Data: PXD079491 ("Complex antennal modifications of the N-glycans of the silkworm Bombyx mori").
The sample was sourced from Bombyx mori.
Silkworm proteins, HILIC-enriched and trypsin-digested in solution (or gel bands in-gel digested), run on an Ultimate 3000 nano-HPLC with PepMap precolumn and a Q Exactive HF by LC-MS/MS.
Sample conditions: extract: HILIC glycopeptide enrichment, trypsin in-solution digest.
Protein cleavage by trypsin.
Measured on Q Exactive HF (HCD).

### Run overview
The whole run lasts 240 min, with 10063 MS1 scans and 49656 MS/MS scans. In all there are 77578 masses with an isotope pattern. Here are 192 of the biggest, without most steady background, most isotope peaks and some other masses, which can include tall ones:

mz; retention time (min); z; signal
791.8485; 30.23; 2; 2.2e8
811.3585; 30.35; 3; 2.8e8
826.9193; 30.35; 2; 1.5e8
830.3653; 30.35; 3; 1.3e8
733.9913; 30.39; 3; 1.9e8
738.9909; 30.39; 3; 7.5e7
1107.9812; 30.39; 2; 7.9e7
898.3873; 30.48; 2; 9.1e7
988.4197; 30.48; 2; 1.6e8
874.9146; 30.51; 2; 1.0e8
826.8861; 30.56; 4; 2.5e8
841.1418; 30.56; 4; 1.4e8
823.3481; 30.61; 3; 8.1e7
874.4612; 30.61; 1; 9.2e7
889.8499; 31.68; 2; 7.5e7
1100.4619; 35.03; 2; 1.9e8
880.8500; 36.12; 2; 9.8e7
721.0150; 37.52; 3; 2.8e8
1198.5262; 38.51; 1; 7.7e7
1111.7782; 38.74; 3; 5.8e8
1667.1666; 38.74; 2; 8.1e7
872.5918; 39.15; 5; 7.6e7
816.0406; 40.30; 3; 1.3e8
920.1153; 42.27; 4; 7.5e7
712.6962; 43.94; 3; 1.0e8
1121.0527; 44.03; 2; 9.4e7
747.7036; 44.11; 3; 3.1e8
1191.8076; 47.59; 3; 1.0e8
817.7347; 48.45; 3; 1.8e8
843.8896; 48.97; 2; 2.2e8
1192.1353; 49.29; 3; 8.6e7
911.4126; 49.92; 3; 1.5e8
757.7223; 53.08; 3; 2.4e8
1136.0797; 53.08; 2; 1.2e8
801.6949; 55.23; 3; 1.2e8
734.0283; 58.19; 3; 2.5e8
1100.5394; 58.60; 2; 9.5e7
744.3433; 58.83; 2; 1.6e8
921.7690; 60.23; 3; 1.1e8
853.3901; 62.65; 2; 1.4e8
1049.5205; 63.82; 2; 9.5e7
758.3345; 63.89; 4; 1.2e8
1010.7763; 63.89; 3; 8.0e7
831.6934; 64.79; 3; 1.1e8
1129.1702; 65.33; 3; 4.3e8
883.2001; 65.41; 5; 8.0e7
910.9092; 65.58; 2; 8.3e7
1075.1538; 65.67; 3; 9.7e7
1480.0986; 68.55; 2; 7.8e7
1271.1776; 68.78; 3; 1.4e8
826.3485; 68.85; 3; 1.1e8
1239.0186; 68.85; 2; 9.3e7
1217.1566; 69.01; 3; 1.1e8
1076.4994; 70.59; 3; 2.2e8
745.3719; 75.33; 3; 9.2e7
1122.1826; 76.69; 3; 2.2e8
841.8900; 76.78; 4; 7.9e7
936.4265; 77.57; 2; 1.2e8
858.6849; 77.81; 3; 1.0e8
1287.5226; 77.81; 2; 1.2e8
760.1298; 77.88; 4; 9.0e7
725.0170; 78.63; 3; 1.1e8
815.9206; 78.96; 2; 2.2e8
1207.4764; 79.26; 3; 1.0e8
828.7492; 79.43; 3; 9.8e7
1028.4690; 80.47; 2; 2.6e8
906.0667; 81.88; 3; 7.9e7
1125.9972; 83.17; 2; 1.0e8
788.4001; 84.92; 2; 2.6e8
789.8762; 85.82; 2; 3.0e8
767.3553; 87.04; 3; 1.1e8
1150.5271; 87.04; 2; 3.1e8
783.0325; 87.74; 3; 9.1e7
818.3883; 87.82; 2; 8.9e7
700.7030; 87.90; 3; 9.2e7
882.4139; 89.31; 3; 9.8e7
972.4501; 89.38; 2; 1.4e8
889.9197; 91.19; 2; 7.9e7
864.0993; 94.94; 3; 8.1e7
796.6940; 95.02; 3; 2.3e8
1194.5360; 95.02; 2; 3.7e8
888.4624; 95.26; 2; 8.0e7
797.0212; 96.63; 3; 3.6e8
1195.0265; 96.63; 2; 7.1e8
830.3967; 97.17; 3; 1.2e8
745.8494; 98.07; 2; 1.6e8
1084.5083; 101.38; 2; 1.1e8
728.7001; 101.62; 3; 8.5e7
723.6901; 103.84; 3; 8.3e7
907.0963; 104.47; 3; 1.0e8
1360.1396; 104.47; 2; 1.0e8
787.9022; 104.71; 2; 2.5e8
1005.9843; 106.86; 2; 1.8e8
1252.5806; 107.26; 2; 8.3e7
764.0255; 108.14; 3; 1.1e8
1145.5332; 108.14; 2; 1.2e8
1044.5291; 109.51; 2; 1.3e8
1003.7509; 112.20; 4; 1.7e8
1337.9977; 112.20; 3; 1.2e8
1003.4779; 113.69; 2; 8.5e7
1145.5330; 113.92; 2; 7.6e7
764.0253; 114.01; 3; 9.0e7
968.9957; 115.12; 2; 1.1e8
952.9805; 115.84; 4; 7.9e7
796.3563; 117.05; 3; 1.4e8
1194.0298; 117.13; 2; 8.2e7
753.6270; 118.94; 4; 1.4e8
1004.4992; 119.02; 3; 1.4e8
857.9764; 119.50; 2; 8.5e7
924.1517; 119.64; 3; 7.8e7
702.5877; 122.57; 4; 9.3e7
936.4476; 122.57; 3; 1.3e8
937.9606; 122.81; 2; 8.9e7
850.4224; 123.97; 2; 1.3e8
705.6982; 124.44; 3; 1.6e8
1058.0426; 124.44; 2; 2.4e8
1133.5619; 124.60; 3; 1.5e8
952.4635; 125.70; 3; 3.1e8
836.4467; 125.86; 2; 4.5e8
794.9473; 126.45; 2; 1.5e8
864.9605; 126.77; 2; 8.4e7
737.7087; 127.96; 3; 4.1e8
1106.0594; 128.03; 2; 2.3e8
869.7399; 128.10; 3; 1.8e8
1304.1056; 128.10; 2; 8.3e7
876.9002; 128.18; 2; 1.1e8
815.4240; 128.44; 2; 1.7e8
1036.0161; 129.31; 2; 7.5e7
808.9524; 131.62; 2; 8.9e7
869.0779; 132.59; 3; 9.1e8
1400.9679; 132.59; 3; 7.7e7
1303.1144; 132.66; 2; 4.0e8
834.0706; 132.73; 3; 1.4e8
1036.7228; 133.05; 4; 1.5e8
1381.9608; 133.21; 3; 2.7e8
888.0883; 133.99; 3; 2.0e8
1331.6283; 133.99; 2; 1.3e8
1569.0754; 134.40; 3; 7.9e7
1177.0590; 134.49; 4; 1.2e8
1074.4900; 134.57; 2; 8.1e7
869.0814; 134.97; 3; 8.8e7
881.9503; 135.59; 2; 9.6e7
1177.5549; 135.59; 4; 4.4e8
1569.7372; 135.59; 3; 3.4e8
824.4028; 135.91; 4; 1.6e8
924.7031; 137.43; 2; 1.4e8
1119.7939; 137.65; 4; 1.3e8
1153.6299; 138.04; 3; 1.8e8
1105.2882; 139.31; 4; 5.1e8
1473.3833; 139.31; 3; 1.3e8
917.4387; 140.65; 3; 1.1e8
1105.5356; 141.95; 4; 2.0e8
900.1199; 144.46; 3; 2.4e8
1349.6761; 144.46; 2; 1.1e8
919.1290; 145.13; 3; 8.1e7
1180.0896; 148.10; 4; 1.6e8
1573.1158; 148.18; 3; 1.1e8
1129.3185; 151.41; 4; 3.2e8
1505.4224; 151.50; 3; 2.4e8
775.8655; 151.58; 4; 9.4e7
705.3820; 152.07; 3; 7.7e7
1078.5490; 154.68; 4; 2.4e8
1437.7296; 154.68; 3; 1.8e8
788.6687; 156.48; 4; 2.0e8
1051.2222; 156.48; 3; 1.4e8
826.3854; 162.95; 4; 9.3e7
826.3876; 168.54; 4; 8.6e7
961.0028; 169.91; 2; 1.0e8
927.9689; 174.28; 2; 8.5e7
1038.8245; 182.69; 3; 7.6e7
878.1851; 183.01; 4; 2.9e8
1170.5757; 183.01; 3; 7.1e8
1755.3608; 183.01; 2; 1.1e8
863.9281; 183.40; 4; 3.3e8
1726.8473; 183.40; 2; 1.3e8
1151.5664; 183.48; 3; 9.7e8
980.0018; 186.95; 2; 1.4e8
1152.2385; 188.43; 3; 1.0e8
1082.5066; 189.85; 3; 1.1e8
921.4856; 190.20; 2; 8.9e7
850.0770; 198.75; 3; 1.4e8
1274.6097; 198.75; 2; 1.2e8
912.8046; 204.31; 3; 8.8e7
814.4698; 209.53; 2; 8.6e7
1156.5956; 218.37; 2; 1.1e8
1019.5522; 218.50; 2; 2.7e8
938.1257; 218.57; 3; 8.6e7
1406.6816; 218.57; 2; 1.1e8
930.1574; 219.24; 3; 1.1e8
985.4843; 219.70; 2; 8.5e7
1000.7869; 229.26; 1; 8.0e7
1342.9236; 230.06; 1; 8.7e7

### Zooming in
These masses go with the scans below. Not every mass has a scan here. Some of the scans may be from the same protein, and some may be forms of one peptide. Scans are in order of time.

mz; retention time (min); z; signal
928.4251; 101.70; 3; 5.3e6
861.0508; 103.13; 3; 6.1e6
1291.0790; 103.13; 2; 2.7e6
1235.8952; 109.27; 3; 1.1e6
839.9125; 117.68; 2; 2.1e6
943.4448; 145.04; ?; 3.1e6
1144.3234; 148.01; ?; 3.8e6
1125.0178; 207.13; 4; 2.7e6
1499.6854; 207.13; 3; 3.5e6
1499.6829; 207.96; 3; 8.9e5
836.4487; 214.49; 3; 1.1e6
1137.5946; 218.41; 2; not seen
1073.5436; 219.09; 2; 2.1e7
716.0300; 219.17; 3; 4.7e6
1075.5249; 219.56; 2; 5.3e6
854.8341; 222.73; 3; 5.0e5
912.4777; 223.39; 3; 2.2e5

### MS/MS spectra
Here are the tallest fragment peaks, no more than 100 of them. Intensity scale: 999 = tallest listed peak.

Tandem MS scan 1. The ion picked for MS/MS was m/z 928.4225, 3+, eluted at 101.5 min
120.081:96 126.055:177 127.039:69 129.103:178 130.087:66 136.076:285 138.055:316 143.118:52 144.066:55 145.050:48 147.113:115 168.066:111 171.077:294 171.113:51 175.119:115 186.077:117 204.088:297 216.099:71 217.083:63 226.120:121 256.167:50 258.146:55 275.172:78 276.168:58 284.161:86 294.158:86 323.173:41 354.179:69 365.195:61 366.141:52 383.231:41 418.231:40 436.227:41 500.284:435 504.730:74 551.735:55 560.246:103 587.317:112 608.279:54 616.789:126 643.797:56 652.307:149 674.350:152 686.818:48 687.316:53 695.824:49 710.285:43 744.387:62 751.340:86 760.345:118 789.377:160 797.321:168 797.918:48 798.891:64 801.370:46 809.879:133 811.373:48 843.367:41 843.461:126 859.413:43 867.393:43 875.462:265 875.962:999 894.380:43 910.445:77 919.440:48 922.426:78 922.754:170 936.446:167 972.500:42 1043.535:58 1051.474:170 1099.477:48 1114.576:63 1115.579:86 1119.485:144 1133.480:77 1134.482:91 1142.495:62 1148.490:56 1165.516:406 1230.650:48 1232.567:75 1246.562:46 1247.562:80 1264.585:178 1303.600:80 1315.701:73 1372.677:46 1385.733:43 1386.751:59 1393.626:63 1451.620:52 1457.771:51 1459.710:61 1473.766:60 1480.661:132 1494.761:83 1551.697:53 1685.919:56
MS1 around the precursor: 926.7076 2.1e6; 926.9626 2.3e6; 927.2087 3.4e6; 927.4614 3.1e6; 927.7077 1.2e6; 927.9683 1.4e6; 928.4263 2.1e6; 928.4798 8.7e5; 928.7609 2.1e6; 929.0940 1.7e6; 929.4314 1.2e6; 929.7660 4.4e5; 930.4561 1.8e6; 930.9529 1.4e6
Peptide: TNDQNHSPPQLASEVNDFDSSPQQK
Confidence in the match: firm
Annotated peaks: 147.113 -> y1 | 275.172 -> y2 | 500.284 -> y4 | 587.317 -> y5 | 674.350 -> y6 | 789.377 -> y7 | 936.446 -> y8 | 1051.474 -> y9 | 1165.516 -> y10 | 1264.585 -> y11 | 1393.626 -> y12 | 1480.661 -> y13 | 1551.697 -> y14 | 216.099 -> b2 | 710.285 -> b6 | 797.321 -> b7 | 894.380 -> b8 | 1119.485 -> b10 | 560.246 -> b10^2 | 1232.567 -> b11 | 616.789 -> b11^2 | 1303.600 -> b12 | 652.307 -> b12^2 | 695.824 -> b13^2 | 760.345 -> b14^2 | 809.879 -> b15^2 | 1142.495 -> b21^2 | 129.103 -> y1-18 | 130.087 -> y1-17 | 258.146 -> y2-17 | 1148.490 -> y10-17 | 1247.562 -> y11-17 | 551.735 -> b10-17^2 | 608.279 -> b11-17^2 | 643.797 -> b12-17^2 | 686.818 -> b13-18^2 | 687.316 -> b13-17^2 | 751.340 -> b14-18^2 | 801.370 -> b15-17^2 | 1133.480 -> b21-18^2 | 922.426 -> parent-18^3 | 922.754 -> parent-17^3 | 217.083 -> internal-SE | 226.120 -> internal-PQ | 323.173 -> internal-PPQ | 354.179 -> internal-PQQ | 120.081 -> immonium F

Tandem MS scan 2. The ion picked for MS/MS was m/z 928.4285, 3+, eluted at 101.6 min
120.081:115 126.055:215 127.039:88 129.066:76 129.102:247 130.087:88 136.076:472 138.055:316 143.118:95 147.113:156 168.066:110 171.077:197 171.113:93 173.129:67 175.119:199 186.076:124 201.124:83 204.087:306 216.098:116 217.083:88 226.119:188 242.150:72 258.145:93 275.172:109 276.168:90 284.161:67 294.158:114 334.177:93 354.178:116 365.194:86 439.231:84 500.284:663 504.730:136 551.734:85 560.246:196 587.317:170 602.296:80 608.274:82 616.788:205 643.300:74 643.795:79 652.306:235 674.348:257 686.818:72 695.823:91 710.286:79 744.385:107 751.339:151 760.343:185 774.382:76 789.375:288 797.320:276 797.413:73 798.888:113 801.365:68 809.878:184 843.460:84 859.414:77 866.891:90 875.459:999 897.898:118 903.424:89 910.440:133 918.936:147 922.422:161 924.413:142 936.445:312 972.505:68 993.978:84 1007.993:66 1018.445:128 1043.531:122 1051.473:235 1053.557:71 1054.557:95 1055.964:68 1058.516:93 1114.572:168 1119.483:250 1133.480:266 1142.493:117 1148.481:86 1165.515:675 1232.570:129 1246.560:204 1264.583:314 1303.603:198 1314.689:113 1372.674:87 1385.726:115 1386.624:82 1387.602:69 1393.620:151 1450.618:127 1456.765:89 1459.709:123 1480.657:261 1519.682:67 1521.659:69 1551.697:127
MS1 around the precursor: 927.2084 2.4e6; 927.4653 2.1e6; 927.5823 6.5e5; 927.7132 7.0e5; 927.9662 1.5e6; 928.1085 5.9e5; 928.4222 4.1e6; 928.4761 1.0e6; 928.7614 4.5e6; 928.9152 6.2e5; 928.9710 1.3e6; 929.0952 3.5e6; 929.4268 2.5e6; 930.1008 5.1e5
The same precursor as scan 1 and at about the same time. The peaks in common include scan 1's y7, y8, y9, y10, y11, y12, y13 and y14.
Peptide: TNDQNHSPPQLASEVNDFDSSPQQK
Confidence in the match: firm
Annotated peaks: 147.113 -> y1 | 275.172 -> y2 | 500.284 -> y4 | 587.317 -> y5 | 674.348 -> y6 | 789.375 -> y7 | 936.445 -> y8 | 1051.473 -> y9 | 1165.515 -> y10 | 1264.583 -> y11 | 1393.620 -> y12 | 1480.657 -> y13 | 1551.697 -> y14 | 993.978 -> y18^2 | 216.098 -> b2 | 710.286 -> b6 | 797.320 -> b7 | 1119.483 -> b10 | 560.246 -> b10^2 | 1232.570 -> b11 | 616.788 -> b11^2 | 1303.603 -> b12 | 652.306 -> b12^2 | 695.823 -> b13^2 | 1519.682 -> b14 | 760.343 -> b14^2 | 809.878 -> b15^2 | 924.413 -> b17^2 | 1142.493 -> b21^2 | 129.102 -> y1-18 | 130.087 -> y1-17 | 258.145 -> y2-17 | 1148.481 -> y10-17 | 551.734 -> b10-17^2 | 608.274 -> b11-17^2 | 643.300 -> b12-18^2 | 643.795 -> b12-17^2 | 686.818 -> b13-18^2 | 751.339 -> b14-18^2 | 801.365 -> b15-17^2 | 1133.480 -> b21-18^2 | 922.422 -> parent-18^3 | 217.083 -> internal-SE | 226.119 -> internal-PQ | 242.150 -> internal-QL | 354.178 -> internal-PQQ | 120.081 -> immonium F

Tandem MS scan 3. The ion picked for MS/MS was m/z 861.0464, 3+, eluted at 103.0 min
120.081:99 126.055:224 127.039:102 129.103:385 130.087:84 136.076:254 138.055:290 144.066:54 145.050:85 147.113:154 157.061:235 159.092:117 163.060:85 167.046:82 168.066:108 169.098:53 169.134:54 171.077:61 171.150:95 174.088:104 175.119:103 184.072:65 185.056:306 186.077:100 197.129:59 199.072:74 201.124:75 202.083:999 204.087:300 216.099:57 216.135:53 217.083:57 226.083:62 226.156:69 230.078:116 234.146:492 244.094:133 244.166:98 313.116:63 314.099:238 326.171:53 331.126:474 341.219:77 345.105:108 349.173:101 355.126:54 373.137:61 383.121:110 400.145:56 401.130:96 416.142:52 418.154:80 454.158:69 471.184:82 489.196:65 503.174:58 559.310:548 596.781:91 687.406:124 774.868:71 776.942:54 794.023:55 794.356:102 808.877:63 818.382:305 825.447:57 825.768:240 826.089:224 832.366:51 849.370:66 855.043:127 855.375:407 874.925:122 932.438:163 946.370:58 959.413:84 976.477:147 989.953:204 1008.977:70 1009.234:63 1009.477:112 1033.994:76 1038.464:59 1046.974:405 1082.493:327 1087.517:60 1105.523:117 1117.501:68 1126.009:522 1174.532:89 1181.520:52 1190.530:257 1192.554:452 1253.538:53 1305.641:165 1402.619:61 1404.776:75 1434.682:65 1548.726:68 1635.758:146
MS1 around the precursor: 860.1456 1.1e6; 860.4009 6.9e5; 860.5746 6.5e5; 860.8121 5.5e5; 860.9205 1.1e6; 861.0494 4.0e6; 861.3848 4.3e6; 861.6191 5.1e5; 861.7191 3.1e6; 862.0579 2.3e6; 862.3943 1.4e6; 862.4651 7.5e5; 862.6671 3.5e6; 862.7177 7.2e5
Peptide: SNESANDDISNEISEC(+57.02)EKPLDSK
Confidence in the match: firm
Annotated peaks: 147.113 -> y1 | 234.146 -> y2 | 349.173 -> y3 | 559.310 -> y5 | 687.406 -> y6 | 976.477 -> y8 | 1105.523 -> y9 | 1192.554 -> y10 | 596.781 -> y10^2 | 1305.641 -> y11 | 1434.682 -> y12 | 1548.726 -> y13 | 774.868 -> y13^2 | 1635.758 -> y14 | 818.382 -> y14^2 | 874.925 -> y15^2 | 932.438 -> y16^2 | 989.953 -> y17^2 | 1046.974 -> y18^2 | 1082.493 -> y19^2 | 1126.009 -> y20^2 | 1190.530 -> y21^2 | 794.023 -> y21^3 | 202.083 -> b2 | 331.126 -> b3 | 418.154 -> b4 | 489.196 -> b5 | 946.370 -> b9 | 129.103 -> y1-18 | 130.087 -> y1-17 | 216.135 -> y2-18 | 1087.517 -> y9-18 | 1038.464 -> y18-17^2 | 1117.501 -> y20-17^2 | 1181.520 -> y21-18^2 | 184.072 -> b2-18 | 185.056 -> b2-17 | 313.116 -> b3-18 | 314.099 -> b3-17 | 400.145 -> b4-18 | 401.130 -> b4-17 | 471.184 -> b5-18 | 174.088 -> a2 | 855.043 -> parent-18^3 | 855.375 -> parent-17^3 | 199.072 -> internal-ES-18 | 201.124 -> internal-IS | 216.099 -> internal-NE-28 | 217.083 -> internal-ES | 226.083 -> internal-NE-18 | 226.156 -> internal-KP | 230.078 -> internal-ND | 244.094 -> internal-NE | 326.171 -> internal-PLD | 345.105 -> internal-NDD | 416.142 -> internal-ANDD | 794.356 -> y21^3 13C

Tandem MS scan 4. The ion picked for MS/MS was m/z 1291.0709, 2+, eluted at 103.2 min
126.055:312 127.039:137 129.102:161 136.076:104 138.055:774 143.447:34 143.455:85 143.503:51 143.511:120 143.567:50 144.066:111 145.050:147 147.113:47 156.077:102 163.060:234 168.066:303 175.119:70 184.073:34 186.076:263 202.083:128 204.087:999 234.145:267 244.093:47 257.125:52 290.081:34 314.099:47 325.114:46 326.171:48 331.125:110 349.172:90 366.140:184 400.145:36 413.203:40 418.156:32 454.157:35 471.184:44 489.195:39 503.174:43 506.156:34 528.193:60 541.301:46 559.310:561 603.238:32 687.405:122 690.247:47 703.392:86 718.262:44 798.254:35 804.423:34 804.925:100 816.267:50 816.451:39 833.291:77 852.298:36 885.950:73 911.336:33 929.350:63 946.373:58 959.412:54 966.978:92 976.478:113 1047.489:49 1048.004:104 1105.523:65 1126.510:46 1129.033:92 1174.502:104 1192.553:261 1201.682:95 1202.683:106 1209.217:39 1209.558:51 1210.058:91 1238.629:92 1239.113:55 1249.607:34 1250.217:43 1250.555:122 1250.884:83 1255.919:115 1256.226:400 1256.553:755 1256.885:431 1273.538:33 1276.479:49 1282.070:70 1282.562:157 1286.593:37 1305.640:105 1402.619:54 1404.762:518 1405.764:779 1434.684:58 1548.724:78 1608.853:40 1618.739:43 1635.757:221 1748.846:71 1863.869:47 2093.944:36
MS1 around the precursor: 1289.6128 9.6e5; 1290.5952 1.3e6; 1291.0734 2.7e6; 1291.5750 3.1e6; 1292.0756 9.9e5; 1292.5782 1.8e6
The same neutral mass as scan 3, at another charge and at about the same time. The peaks in common include scan 3's y6, y8, y9, y10, y11, y12, y13 and y14.
Peptide: SNESANDDISNEISEC(+57.02)EKPLDSK
Confidence in the match: firm
Annotated peaks: 147.113 -> y1 | 234.145 -> y2 | 349.172 -> y3 | 559.310 -> y5 | 687.405 -> y6 | 816.451 -> y7 | 976.478 -> y8 | 1105.523 -> y9 | 1192.553 -> y10 | 1305.640 -> y11 | 1434.684 -> y12 | 1548.724 -> y13 | 1635.757 -> y14 | 1748.846 -> y15 | 1863.869 -> y16 | 202.083 -> b2 | 331.125 -> b3 | 418.156 -> b4 | 489.195 -> b5 | 603.238 -> b6 | 718.262 -> b7 | 833.291 -> b8 | 946.373 -> b9 | 1174.502 -> b21^2 | 129.102 -> y1-18 | 541.301 -> y5-18 | 1618.739 -> y14-17 | 184.073 -> b2-18 | 314.099 -> b3-17 | 400.145 -> b4-18 | 471.184 -> b5-18 | 816.267 -> b8-17 | 929.350 -> b9-17 | 1282.070 -> parent-18^2 | 1282.562 -> parent-17^2 | 326.171 -> internal-PLD | 413.203 -> internal-PLDS | 506.156 -> internal-SEC(+57.02)E

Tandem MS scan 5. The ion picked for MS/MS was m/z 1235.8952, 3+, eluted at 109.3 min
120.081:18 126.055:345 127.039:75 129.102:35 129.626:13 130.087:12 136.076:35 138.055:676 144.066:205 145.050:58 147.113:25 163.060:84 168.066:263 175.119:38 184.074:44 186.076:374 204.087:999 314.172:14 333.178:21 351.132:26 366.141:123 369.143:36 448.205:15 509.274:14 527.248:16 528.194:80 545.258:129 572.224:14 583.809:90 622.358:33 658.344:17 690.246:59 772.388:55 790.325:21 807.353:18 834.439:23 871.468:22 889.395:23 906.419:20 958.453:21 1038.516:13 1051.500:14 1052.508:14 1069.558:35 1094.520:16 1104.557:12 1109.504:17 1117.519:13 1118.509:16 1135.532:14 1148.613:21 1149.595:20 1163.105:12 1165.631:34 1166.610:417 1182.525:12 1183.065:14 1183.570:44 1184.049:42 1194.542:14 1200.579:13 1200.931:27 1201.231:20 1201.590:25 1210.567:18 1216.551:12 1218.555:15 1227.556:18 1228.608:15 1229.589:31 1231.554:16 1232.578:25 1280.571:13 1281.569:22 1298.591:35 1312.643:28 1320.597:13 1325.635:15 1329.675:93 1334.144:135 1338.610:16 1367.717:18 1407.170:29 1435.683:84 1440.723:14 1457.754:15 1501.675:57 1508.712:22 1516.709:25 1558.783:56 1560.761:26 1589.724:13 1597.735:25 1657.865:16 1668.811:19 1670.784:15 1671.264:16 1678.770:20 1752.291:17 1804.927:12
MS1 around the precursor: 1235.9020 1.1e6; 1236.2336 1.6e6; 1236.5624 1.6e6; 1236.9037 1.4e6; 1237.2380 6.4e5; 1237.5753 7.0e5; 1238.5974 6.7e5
Peptide: no peptide assigned

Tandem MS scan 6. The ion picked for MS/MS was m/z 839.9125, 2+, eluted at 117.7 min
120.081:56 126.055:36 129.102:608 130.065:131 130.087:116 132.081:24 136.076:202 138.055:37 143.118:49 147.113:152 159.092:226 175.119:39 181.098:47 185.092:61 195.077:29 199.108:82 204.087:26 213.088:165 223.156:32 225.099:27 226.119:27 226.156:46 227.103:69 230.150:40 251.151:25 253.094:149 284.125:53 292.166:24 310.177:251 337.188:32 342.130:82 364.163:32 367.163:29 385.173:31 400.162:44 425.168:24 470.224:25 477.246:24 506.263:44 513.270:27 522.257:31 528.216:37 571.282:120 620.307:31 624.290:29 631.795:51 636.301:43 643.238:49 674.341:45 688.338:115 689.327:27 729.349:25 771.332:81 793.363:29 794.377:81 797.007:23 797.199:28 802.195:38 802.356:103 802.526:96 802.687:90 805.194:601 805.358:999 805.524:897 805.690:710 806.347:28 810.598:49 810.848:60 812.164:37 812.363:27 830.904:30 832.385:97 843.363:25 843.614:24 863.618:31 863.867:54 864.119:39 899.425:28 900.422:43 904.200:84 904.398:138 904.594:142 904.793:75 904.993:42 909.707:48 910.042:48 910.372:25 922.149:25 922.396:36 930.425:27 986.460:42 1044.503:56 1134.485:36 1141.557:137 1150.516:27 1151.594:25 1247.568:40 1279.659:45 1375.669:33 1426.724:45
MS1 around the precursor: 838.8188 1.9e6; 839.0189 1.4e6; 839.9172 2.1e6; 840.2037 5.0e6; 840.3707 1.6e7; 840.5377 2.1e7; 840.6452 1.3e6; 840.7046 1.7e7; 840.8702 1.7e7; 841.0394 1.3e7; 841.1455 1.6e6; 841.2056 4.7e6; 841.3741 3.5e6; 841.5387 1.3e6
Peptide: DHFGAYGEIESINVK
Confidence in the match: good
Annotated peaks: 147.113 -> y1 | 1151.594 -> y10 | 1279.659 -> y12 | 1426.724 -> y13 | 253.094 -> b2 | 400.162 -> b3 | 528.216 -> b5 | 129.102 -> y1-18 | 130.087 -> y1-17 | 225.099 -> a2 | 830.904 -> parent-18^2 | 120.081 -> immonium F | 136.076 -> immonium Y

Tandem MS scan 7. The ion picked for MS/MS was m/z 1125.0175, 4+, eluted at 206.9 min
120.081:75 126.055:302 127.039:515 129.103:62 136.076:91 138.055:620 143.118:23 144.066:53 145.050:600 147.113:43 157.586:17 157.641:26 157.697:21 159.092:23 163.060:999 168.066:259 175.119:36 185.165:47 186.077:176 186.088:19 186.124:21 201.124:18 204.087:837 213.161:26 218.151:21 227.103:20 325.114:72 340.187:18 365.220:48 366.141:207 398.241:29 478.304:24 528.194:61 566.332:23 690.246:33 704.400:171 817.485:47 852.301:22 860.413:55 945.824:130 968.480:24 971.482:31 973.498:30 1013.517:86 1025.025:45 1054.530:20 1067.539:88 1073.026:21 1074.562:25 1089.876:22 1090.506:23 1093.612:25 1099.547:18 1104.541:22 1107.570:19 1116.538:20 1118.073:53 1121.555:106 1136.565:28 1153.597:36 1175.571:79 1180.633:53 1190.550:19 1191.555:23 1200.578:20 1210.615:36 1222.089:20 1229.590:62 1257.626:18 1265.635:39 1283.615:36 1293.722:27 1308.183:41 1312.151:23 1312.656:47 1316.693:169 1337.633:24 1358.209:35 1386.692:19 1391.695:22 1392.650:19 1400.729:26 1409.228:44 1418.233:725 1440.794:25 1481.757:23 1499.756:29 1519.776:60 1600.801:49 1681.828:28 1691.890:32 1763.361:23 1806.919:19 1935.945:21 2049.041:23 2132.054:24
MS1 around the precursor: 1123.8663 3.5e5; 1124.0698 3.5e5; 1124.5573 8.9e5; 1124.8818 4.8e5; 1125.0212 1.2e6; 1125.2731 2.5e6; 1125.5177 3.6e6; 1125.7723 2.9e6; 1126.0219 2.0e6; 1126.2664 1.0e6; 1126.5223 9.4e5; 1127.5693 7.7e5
Peptide: LVNASVIEDGGHFLSFELPEIFAK carrying about 1865 Da of N-glycan of unsettled composition
Confidence in the match: good
Annotated peaks: 147.113 -> y1 | 218.151 -> y2 | 365.220 -> y3 | 478.304 -> y4 | 704.400 -> y6 | 817.485 -> y7 | 1180.633 -> y10 | 1293.722 -> y11 | 1440.794 -> y12 | 1691.890 -> y15 | 1806.919 -> y16 | 1935.945 -> y17 | 968.480 -> y17^2 | 2049.041 -> y18 | 1025.025 -> y18^2 | 1074.562 -> y19^2 | 1118.073 -> y20^2 | 1153.597 -> y21^2 | 1210.615 -> y22^2 | 213.161 -> b2 | 398.241 -> b4 | 1013.517 -> b19^2 | 129.103 -> y1-18 | 201.124 -> y2-17 | 566.332 -> b6-18 | 1175.571 -> b12-17 | 185.165 -> a2 | 138.055 -> HexNAc fragment | 144.066 -> HexNAc fragment | 168.066 -> HexNAc-2H2O | 186.077 -> HexNAc-H2O | 204.087 -> HexNAc | 366.141 -> HexHexNAc | 528.194 -> Hex2HexNAc | 945.824 -> Y1^3 | 1067.539 -> Y3^3 | 1121.555 -> Y4^3 | 1316.693 -> Y0^2 | 1418.233 -> Y1^2 | 1519.776 -> Y2^2 | 1600.801 -> Y3^2 | 1681.828 -> Y4^2 | 186.088 -> internal-NA | 227.103 -> internal-PE | 340.187 -> internal-ELP | 120.081 -> immonium F

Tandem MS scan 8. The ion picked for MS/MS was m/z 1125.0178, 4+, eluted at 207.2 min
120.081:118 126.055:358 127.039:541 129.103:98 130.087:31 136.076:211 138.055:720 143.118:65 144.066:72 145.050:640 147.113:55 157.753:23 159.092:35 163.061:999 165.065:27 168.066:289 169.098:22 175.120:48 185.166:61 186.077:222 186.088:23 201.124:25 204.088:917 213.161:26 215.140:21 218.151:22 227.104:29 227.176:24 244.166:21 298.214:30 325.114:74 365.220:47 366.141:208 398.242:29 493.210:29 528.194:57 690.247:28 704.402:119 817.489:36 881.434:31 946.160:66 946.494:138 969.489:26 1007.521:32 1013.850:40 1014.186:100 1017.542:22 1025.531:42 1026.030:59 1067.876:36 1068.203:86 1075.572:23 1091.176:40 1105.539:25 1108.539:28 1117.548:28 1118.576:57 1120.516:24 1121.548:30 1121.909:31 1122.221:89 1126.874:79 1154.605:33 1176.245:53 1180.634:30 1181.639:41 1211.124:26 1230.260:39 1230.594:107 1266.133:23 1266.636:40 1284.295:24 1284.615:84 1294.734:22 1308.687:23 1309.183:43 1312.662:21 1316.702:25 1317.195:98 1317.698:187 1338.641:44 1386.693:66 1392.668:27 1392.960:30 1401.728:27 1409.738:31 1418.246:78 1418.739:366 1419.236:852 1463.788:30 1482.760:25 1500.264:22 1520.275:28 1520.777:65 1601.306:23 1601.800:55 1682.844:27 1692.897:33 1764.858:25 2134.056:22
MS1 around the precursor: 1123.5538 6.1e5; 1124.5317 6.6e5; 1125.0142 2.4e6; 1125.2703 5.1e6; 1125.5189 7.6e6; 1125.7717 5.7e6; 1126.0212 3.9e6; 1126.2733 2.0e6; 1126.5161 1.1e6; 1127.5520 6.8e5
Peptide: LVNASVIEDGGHFLSFELPEIFAK carrying about 1865 Da of N-glycan of unsettled composition
Confidence in the match: good
Annotated peaks: 147.113 -> y1 | 218.151 -> y2 | 365.220 -> y3 | 704.402 -> y6 | 817.489 -> y7 | 1180.634 -> y10 | 213.161 -> b2 | 398.242 -> b4 | 129.103 -> y1-18 | 130.087 -> y1-17 | 201.124 -> y2-17 | 185.166 -> a2 | 138.055 -> HexNAc fragment | 144.066 -> HexNAc fragment | 168.066 -> HexNAc-2H2O | 186.077 -> HexNAc-H2O | 204.088 -> HexNAc | 366.141 -> HexHexNAc | 528.194 -> Hex2HexNAc | 1121.548 -> Y4^3 | 1316.702 -> Y0^2 | 1418.246 -> Y1^2 | 120.081 -> immonium F | 1181.639 -> y10 13C

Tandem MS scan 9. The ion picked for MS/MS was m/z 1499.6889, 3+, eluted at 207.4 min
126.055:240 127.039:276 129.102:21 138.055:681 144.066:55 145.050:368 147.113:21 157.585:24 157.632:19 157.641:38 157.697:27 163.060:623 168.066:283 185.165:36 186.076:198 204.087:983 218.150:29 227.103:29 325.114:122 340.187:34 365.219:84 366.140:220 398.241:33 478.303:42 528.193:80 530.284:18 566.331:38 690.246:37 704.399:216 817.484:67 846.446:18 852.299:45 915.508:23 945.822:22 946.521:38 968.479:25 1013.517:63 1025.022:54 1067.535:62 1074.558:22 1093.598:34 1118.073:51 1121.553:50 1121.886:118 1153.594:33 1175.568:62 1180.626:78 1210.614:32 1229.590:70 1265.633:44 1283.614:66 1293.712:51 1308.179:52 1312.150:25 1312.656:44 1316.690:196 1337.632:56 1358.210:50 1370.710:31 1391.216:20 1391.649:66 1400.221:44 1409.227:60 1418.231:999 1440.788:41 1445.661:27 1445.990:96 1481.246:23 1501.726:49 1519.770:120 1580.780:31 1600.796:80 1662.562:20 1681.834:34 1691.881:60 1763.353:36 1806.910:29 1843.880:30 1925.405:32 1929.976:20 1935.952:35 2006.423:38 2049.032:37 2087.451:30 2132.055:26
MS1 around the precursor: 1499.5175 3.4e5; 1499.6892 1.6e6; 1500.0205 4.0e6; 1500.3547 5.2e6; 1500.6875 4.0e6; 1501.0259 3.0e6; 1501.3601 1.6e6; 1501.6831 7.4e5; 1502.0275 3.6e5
Peptide: LVNASVIEDGGHFLSFELPEIFAK carrying about 1865 Da of N-glycan of unsettled composition
Confidence in the match: good
Annotated peaks: 147.113 -> y1 | 218.150 -> y2 | 365.219 -> y3 | 478.303 -> y4 | 704.399 -> y6 | 817.484 -> y7 | 946.521 -> y8 | 1093.598 -> y9 | 1180.626 -> y10 | 1293.712 -> y11 | 1440.788 -> y12 | 1691.881 -> y15 | 846.446 -> y15^2 | 1806.910 -> y16 | 1935.952 -> y17 | 968.479 -> y17^2 | 2049.032 -> y18 | 1025.022 -> y18^2 | 1074.558 -> y19^2 | 1118.073 -> y20^2 | 1153.594 -> y21^2 | 1210.614 -> y22^2 | 398.241 -> b4 | 1013.517 -> b19^2 | 129.102 -> y1-18 | 566.331 -> b6-18 | 1175.568 -> b12-17 | 185.165 -> a2 | 138.055 -> HexNAc fragment | 144.066 -> HexNAc fragment | 168.066 -> HexNAc-2H2O | 186.076 -> HexNAc-H2O | 204.087 -> HexNAc | 366.140 -> HexHexNAc | 528.193 -> Hex2HexNAc | 945.822 -> Y1^3 | 1067.535 -> Y3^3 | 1121.553 -> Y4^3 | 1316.690 -> Y0^2 | 1418.231 -> Y1^2 | 1519.770 -> Y2^2 | 1600.796 -> Y3^2 | 1681.834 -> Y4^2 | 227.103 -> internal-PE | 340.187 -> internal-ELP | 1121.886 -> Y4^3 13C

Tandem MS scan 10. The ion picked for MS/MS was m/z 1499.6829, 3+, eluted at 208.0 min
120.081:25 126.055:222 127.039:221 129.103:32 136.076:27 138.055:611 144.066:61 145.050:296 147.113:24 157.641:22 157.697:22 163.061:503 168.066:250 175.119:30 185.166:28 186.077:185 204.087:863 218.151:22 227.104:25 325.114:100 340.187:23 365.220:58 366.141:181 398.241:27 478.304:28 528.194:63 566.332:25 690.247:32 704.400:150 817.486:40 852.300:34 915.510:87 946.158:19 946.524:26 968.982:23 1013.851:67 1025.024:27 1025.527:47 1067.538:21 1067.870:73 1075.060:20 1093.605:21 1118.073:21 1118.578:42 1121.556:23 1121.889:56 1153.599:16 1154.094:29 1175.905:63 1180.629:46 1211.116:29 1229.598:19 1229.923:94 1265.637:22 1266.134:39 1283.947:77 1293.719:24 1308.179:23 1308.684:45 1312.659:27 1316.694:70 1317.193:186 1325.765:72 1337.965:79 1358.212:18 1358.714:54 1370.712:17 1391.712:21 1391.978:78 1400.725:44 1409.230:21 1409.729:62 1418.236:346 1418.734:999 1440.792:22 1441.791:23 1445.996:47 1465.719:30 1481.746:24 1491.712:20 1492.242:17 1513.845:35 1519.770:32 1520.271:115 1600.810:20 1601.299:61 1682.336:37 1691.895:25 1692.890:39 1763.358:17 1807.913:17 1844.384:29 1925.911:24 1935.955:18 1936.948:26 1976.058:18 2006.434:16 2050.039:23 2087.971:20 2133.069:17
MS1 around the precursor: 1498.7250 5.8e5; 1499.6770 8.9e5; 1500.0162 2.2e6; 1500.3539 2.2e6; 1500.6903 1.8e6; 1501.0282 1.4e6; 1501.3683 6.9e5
Peptide: LVNASVIEDGGHFLSFELPEIFAK plus an N-glycan near 1865 Da; its composition is open
Confidence in the match: good
Annotated peaks: 147.113 -> y1 | 218.151 -> y2 | 365.220 -> y3 | 478.304 -> y4 | 704.400 -> y6 | 817.486 -> y7 | 946.524 -> y8 | 1093.605 -> y9 | 1180.629 -> y10 | 1293.719 -> y11 | 1440.792 -> y12 | 1691.895 -> y15 | 1935.955 -> y17 | 1025.024 -> y18^2 | 1118.073 -> y20^2 | 1153.599 -> y21^2 | 398.241 -> b4 | 129.103 -> y1-18 | 566.332 -> b6-18 | 185.166 -> a2 | 138.055 -> HexNAc fragment | 144.066 -> HexNAc fragment | 168.066 -> HexNAc-2H2O | 186.077 -> HexNAc-H2O | 204.087 -> HexNAc | 366.141 -> HexHexNAc | 528.194 -> Hex2HexNAc | 1067.538 -> Y3^3 | 1121.556 -> Y4^3 | 1316.694 -> Y0^2 | 1418.236 -> Y1^2 | 1519.770 -> Y2^2 | 1600.810 -> Y3^2 | 227.104 -> internal-PE | 340.187 -> internal-ELP | 120.081 -> immonium F | 1025.527 -> y18^2 13C | 1067.870 -> Y3^3 13C | 1118.578 -> y20^2 13C | 1121.889 -> Y4^3 13C | 1154.094 -> y21^2 13C | 1317.193 -> Y0^2 13C | 1418.734 -> Y1^2 13C | 1441.791 -> y12 13C | 1601.299 -> Y3^2 13C | 1692.890 -> y15 13C | 1936.948 -> y17 13C

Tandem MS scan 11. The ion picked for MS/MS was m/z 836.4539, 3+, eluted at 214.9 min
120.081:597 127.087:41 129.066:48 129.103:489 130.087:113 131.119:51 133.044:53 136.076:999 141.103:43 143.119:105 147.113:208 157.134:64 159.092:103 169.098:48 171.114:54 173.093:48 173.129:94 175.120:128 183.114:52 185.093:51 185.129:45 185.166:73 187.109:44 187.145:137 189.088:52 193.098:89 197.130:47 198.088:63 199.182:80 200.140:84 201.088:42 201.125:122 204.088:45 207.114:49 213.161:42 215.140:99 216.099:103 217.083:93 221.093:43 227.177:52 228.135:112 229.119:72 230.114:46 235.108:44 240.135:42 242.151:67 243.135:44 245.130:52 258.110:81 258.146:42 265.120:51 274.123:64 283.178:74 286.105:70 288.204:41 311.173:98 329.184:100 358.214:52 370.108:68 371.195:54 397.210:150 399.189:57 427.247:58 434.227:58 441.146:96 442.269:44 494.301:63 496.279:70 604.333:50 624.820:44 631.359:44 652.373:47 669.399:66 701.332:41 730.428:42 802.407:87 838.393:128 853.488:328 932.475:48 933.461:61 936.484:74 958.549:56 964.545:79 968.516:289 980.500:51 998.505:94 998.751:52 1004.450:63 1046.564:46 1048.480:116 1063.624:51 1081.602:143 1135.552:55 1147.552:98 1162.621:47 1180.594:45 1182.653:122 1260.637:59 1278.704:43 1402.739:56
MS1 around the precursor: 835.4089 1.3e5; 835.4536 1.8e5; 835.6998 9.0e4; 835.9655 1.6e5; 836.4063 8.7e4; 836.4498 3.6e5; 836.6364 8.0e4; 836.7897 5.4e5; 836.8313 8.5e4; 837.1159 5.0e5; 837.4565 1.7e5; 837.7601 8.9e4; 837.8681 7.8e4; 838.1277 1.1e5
Peptide: GGTIINISSVYGYTIDPFLVSYK
Confidence in the match: firm
Annotated peaks: 147.113 -> y1 | 397.210 -> y3 | 496.279 -> y4 | 853.488 -> y7 | 427.247 -> y7^2 | 968.516 -> y8 | 1081.602 -> y9 | 1182.653 -> y10 | 1402.739 -> y12 | 216.099 -> b3 | 329.184 -> b4 | 442.269 -> b5 | 669.399 -> b7 | 1162.621 -> b12 | 129.103 -> y1-18 | 130.087 -> y1-17 | 198.088 -> b3-18 | 311.173 -> b4-18 | 652.373 -> b7-17 | 358.214 -> internal-PFL | 120.081 -> immonium F | 136.076 -> immonium Y

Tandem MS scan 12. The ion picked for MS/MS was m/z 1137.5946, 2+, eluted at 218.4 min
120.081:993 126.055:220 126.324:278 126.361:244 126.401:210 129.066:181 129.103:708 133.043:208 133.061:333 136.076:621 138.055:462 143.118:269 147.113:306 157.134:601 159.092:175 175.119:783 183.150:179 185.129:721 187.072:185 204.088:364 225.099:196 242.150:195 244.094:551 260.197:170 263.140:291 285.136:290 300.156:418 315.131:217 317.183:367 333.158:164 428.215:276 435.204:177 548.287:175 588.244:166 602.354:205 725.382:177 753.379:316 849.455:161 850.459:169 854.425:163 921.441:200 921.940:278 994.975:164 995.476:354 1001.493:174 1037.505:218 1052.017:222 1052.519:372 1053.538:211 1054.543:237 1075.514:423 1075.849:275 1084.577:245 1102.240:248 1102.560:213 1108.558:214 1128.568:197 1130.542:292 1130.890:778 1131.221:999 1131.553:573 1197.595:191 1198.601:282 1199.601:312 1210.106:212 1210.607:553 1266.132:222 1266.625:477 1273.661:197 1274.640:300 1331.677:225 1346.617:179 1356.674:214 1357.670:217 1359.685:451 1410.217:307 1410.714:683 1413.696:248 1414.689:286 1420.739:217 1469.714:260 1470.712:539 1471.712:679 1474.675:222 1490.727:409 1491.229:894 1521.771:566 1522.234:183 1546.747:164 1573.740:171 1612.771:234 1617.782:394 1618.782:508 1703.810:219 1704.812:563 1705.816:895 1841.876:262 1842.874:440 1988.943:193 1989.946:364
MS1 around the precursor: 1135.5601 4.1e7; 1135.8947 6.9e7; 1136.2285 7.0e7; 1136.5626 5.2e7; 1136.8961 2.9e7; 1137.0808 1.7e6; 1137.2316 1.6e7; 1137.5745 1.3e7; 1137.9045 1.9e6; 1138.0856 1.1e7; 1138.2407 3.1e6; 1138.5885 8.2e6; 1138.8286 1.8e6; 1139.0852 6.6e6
Peptide: KGFC(+57.02)FITFESEQVVNDLLK
Confidence in the match: good
Annotated peaks: 147.113 -> y1 | 260.197 -> y2 | 602.354 -> y5 | 1273.661 -> y11 | 1420.739 -> y12 | 1521.771 -> y13 | 753.379 -> b6 | 854.425 -> b7 | 1001.493 -> b8 | 1130.542 -> b9 | 1346.617 -> b11 | 1474.675 -> b12 | 1573.740 -> b13 | 129.103 -> y1-18 | 725.382 -> a6 | 1128.568 -> parent-18^2 | 120.081 -> immonium F | 133.043 -> immonium C(cam)

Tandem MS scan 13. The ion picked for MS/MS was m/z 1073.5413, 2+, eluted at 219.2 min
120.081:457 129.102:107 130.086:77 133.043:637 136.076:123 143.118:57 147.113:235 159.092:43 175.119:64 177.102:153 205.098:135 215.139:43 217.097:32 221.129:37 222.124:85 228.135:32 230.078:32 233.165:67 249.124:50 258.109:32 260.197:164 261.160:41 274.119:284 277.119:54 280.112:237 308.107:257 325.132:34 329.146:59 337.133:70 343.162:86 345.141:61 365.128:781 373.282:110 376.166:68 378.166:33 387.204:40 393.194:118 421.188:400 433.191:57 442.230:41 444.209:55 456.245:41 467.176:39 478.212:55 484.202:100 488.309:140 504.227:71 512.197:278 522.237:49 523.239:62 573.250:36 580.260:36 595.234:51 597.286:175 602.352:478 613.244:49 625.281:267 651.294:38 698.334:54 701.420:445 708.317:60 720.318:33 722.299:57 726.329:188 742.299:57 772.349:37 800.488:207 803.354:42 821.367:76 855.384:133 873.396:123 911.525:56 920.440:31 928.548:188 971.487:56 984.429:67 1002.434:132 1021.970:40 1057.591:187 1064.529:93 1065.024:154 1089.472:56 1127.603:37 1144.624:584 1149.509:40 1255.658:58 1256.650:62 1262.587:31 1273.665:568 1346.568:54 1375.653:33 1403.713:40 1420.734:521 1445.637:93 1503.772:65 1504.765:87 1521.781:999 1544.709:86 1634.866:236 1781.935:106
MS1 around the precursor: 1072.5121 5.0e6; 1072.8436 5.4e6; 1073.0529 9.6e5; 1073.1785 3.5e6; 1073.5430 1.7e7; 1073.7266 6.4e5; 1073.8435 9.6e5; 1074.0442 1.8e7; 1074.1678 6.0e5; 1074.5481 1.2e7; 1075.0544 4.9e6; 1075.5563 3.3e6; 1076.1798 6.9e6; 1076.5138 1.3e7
Relative to scan 12, the neutral mass is about 128.11 Da lighter. The peaks in common include that scan's y1, y2, y5, y11, y12 and y13. Shifted by that mass: that scan's b6 to 625.281 (b5 here), b7 to 726.329 (b6 here), b8 to 873.396 (b7 here), b9 to 1002.434 (b8 here), b12 to 1346.568 (b11 here).
Peptide: GFC(+57.02)FITFESEQVVNDLLK
Confidence in the match: firm
Annotated peaks: 147.113 -> y1 | 260.197 -> y2 | 373.282 -> y3 | 488.309 -> y4 | 602.352 -> y5 | 701.420 -> y6 | 800.488 -> y7 | 928.548 -> y8 | 1057.591 -> y9 | 1144.624 -> y10 | 1273.665 -> y11 | 1420.734 -> y12 | 1521.781 -> y13 | 1634.866 -> y14 | 1781.935 -> y15 | 971.487 -> y16^2 | 205.098 -> b2 | 365.128 -> b3 | 512.197 -> b4 | 625.281 -> b5 | 726.329 -> b6 | 873.396 -> b7 | 1002.434 -> b8 | 1089.472 -> b9 | 1346.568 -> b11 | 1445.637 -> b12 | 1544.709 -> b13 | 129.102 -> y1-18 | 130.086 -> y1-17 | 911.525 -> y8-17 | 1127.603 -> y10-17 | 1255.658 -> y11-18 | 1256.650 -> y11-17 | 1403.713 -> y12-17 | 1503.772 -> y13-18 | 1504.765 -> y13-17 | 708.317 -> b6-18 | 855.384 -> b7-18 | 984.429 -> b8-18 | 177.102 -> a2 | 337.133 -> a3 | 484.202 -> a4 | 597.286 -> a5 | 698.334 -> a6 | 1064.529 -> parent-18^2 | 1065.024 -> parent-17^2 | 215.139 -> internal-IT | 221.129 -> internal-TF-28 | 228.135 -> internal-QV | 230.078 -> internal-ND | 233.165 -> internal-FI-28 | 249.124 -> internal-TF | 258.109 -> internal-EQ | 261.160 -> internal-FI | 277.119 -> internal-FE | 280.112 -> internal-FC(+57.02)-28 | 308.107 -> internal-FC(+57.02) | 329.146 -> internal-VND | 343.162 -> internal-NDL | 345.141 -> internal-SEQ | 378.166 -> internal-TFE | 421.188 -> internal-C(+57.02)FI | 442.230 -> internal-VNDL | 444.209 -> internal-SEQV | 456.245 -> internal-EQVV | 522.237 -> internal-C(+57.02)FIT | 120.081 -> immonium F | 133.043 -> immonium C(cam)

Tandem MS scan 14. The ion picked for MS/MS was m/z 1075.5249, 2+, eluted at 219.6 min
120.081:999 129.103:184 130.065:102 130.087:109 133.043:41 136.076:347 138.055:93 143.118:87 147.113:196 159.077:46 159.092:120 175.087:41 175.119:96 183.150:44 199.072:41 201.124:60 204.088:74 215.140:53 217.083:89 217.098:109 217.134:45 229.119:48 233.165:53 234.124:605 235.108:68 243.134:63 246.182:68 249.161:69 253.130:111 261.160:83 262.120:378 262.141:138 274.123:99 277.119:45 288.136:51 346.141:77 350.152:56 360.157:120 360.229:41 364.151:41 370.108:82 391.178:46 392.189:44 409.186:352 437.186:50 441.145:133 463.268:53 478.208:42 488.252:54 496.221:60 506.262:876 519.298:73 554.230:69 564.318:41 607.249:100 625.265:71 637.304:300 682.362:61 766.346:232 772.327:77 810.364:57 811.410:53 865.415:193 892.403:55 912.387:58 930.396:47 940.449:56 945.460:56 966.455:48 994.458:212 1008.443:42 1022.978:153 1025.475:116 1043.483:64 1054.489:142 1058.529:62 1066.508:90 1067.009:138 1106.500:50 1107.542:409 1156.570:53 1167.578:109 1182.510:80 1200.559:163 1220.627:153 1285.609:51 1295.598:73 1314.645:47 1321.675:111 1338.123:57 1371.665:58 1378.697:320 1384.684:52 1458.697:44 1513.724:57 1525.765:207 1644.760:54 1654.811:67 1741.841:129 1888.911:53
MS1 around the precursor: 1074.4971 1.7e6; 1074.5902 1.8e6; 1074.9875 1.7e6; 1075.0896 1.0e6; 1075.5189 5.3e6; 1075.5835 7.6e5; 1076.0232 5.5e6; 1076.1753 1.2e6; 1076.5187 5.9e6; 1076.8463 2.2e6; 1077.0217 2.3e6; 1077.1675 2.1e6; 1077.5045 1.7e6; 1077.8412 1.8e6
Peptide: NFFSEFGTILEVEMPFDK
Confidence in the match: firm
Annotated peaks: 147.113 -> y1 | 262.141 -> y2 | 506.262 -> y4 | 637.304 -> y5 | 766.346 -> y6 | 865.415 -> y7 | 994.458 -> y8 | 1107.542 -> y9 | 1220.627 -> y10 | 1321.675 -> y11 | 1378.697 -> y12 | 1525.765 -> y13 | 1654.811 -> y14 | 262.120 -> b2 | 409.186 -> b3 | 496.221 -> b4 | 625.265 -> b5 | 772.327 -> b6 | 930.396 -> b8 | 1043.483 -> b9 | 1156.570 -> b10 | 1285.609 -> b11 | 1384.684 -> b12 | 1513.724 -> b13 | 1644.760 -> b14 | 129.103 -> y1-18 | 130.087 -> y1-17 | 488.252 -> y4-18 | 391.178 -> b3-18 | 478.208 -> b4-18 | 607.249 -> b5-18 | 912.387 -> b8-18 | 1025.475 -> b9-18 | 234.124 -> a2 | 1066.508 -> parent-18^2 | 1067.009 -> parent-17^2 | 159.077 -> internal-GT | 199.072 -> internal-SE-18 | 201.124 -> internal-EV-28 | 215.140 -> internal-TI | 217.083 -> internal-SE | 217.098 -> internal-FS-18 | 229.119 -> internal-EV | 235.108 -> internal-FS | 243.134 -> internal-LE | 277.119 -> internal-EF | 346.141 -> internal-FSE-18 | 360.157 -> internal-VEM | 364.151 -> internal-FSE | 120.081 -> immonium F
Probable co-eluting peptide: IYDFEAAWDAILASSDSGFLNEEYC(+57.02)IVK, charge 3, m/z 1076.18; its peaks: 246.182 -> y2 | 519.298 -> y4 | 682.362 -> y5 | 810.364 -> b7 | 811.410 -> y6 | 940.449 -> y7 | 1054.489 -> y8 | 1167.578 -> y9 | 1182.510 -> b10 | 1295.598 -> b11 | 1314.645 -> y10 | 1371.665 -> y11 | 1458.697 -> y12

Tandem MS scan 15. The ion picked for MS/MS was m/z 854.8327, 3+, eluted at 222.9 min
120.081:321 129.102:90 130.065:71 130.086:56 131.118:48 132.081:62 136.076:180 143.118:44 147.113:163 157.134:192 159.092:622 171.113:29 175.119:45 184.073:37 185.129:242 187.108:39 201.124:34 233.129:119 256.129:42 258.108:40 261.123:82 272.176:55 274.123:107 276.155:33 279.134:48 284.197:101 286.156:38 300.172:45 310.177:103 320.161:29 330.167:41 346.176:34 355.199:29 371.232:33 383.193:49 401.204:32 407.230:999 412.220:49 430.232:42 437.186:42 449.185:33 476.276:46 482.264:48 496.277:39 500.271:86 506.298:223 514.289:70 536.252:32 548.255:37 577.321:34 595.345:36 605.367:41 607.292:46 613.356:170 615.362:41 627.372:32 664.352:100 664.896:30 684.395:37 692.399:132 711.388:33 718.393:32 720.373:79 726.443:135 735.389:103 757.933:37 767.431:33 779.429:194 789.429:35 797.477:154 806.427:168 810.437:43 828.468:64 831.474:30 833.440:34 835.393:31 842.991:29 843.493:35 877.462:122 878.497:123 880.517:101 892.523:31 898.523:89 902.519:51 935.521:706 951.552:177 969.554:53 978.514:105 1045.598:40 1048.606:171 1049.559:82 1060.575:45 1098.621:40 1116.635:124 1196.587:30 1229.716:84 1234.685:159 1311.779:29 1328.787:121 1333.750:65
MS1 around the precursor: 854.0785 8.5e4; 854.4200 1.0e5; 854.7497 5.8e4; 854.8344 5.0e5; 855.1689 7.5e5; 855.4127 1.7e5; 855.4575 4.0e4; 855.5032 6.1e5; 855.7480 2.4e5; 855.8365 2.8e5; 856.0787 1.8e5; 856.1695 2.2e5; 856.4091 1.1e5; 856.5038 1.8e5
Peptide: ALVSELLATAFLVWLGVSSVVPYK
Confidence in the match: firm
Annotated peaks: 147.113 -> y1 | 310.177 -> y2 | 407.230 -> y3 | 506.298 -> y4 | 605.367 -> y5 | 692.399 -> y6 | 779.429 -> y7 | 878.497 -> y8 | 935.521 -> y9 | 1048.606 -> y10 | 1234.685 -> y11 | 1333.750 -> y12 | 185.129 -> b2 | 284.197 -> b3 | 371.232 -> b4 | 500.271 -> b5 | 613.356 -> b6 | 726.443 -> b7 | 797.477 -> b8 | 898.523 -> b9 | 969.554 -> b10 | 1116.635 -> b11 | 1229.716 -> b12 | 1328.787 -> b13 | 129.102 -> y1-18 | 130.086 -> y1-17 | 482.264 -> b5-18 | 595.345 -> b6-18 | 880.517 -> b9-18 | 951.552 -> b10-18 | 1098.621 -> b11-18 | 157.134 -> a2 | 143.118 -> internal-LG-28 | 171.113 -> internal-LG | 187.108 -> internal-VS | 233.129 -> internal-PY-28 | 261.123 -> internal-PY | 272.176 -> internal-WL-28 | 286.156 -> internal-VW | 300.172 -> internal-WL | 320.161 -> internal-TAF | 330.167 -> internal-SEL | 120.081 -> immonium F | 136.076 -> immonium Y | 159.092 -> immonium W

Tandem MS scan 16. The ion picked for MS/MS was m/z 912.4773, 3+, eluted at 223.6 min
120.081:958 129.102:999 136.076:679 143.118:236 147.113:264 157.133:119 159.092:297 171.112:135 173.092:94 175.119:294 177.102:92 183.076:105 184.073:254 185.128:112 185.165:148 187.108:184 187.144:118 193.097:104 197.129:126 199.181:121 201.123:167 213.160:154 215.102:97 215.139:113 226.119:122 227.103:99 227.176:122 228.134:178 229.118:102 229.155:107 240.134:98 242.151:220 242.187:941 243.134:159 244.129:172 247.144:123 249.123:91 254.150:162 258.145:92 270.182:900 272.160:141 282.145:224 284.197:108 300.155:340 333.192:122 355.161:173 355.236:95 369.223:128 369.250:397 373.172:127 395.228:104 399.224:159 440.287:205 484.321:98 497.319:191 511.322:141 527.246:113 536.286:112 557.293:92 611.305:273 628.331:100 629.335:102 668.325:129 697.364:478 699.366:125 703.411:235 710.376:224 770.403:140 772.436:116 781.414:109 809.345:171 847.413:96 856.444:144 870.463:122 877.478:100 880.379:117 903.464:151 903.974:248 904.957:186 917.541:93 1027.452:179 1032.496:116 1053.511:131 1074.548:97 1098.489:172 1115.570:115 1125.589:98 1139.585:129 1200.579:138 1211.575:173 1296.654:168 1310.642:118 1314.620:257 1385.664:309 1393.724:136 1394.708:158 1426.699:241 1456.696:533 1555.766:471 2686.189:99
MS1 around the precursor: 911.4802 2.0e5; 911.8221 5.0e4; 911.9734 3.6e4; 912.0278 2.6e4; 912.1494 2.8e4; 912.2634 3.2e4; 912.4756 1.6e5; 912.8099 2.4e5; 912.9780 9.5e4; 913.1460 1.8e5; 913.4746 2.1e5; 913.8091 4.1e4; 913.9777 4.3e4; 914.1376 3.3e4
Peptide: DVSALAAAAVEAALTAVLAFAC(+57.02)C(+57.02)GVWK
Confidence in the match: firm
Annotated peaks: 147.113 -> y1 | 333.192 -> y2 | 809.345 -> y6 | 880.379 -> y7 | 1027.452 -> y8 | 1098.489 -> y9 | 1211.575 -> y10 | 1310.642 -> y11 | 215.102 -> b2 | 373.172 -> b4 | 557.293 -> b6 | 628.331 -> b7 | 699.366 -> b8 | 770.403 -> b9 | 129.102 -> y1-18 | 355.161 -> b4-18 | 187.108 -> a2 | 120.081 -> immonium F | 159.092 -> immonium W

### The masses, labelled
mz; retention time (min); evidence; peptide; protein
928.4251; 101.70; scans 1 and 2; TNDQNHSPPQLASEVNDFDSSPQQK; Golgin subfamily A conserved domain-containing protein (A0A8R2LUQ6)
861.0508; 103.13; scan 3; SNESANDDISNEISEC(+57.02)EKPLDSK; Golgin subfamily A conserved domain-containing protein (A0A8R2LUQ6)
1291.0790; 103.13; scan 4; SNESANDDISNEISEC(+57.02)EKPLDSK; Golgin subfamily A conserved domain-containing protein (A0A8R2LUQ6)
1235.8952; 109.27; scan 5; unknown; -
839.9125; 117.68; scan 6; DHFGAYGEIESINVK; RRM domain-containing protein (A0A8R2C640)
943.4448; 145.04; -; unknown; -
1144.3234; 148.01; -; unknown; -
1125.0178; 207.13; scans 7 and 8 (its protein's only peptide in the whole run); LVNASVIEDGGHFLSFELPEIFAK plus an N-glycan near 1865 Da; its composition is open; Epoxide hydrolase (A0A8R1TAK5) (rests on one peptide)
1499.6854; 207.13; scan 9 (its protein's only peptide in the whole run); LVNASVIEDGGHFLSFELPEIFAK plus an N-glycan near 1865 Da; its composition is open; Epoxide hydrolase (A0A8R1TAK5) (rests on one peptide)
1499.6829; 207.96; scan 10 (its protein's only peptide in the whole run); LVNASVIEDGGHFLSFELPEIFAK, glycosylated (about 1865 Da of glycan, composition uncertain); Epoxide hydrolase (A0A8R1TAK5) (rests on one peptide)
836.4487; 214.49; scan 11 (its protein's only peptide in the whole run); GGTIINISSVYGYTIDPFLVSYK; Alcohol dehydrogenase (A0A8R2C4V4) (rests on one peptide)
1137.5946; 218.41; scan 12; KGFC(+57.02)FITFESEQVVNDLLK; RRM domain-containing protein (A0A8R2C640)
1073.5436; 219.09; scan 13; GFC(+57.02)FITFESEQVVNDLLK; RRM domain-containing protein (A0A8R2C640)
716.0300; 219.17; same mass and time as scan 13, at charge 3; GFC(+57.02)FITFESEQVVNDLLK; RRM domain-containing protein (A0A8R2C640)
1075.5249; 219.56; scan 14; NFFSEFGTILEVEMPFDK; RRM domain-containing protein (A0A8R2C640)
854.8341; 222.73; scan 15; ALVSELLATAFLVWLGVSSVVPYK; Uncharacterized protein (A0A8R2LX12)
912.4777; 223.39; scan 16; DVSALAAAAVEAALTAVLAFAC(+57.02)C(+57.02)GVWK; Uncharacterized protein (A0A8R2LX12)

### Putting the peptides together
- Scans 1, 2, 3 and 4: 2 peptides of Golgin subfamily A conserved domain-containing protein (A0A8R2LUQ6). These scans cover residues 34-58 and 487-509 of its 697 residues.
- Scans 6, 12, 13 and 14: 4 peptides of RRM domain-containing protein (692750, A0A8R2C640). These scans cover residues 61-75, 141-158 and 164-182 of its 324 residues.
- Scans 15 and 16: 2 peptides of Uncharacterized protein (A0A8R2LX12). These scans cover residues 22-45 and 136-162 of its 259 residues.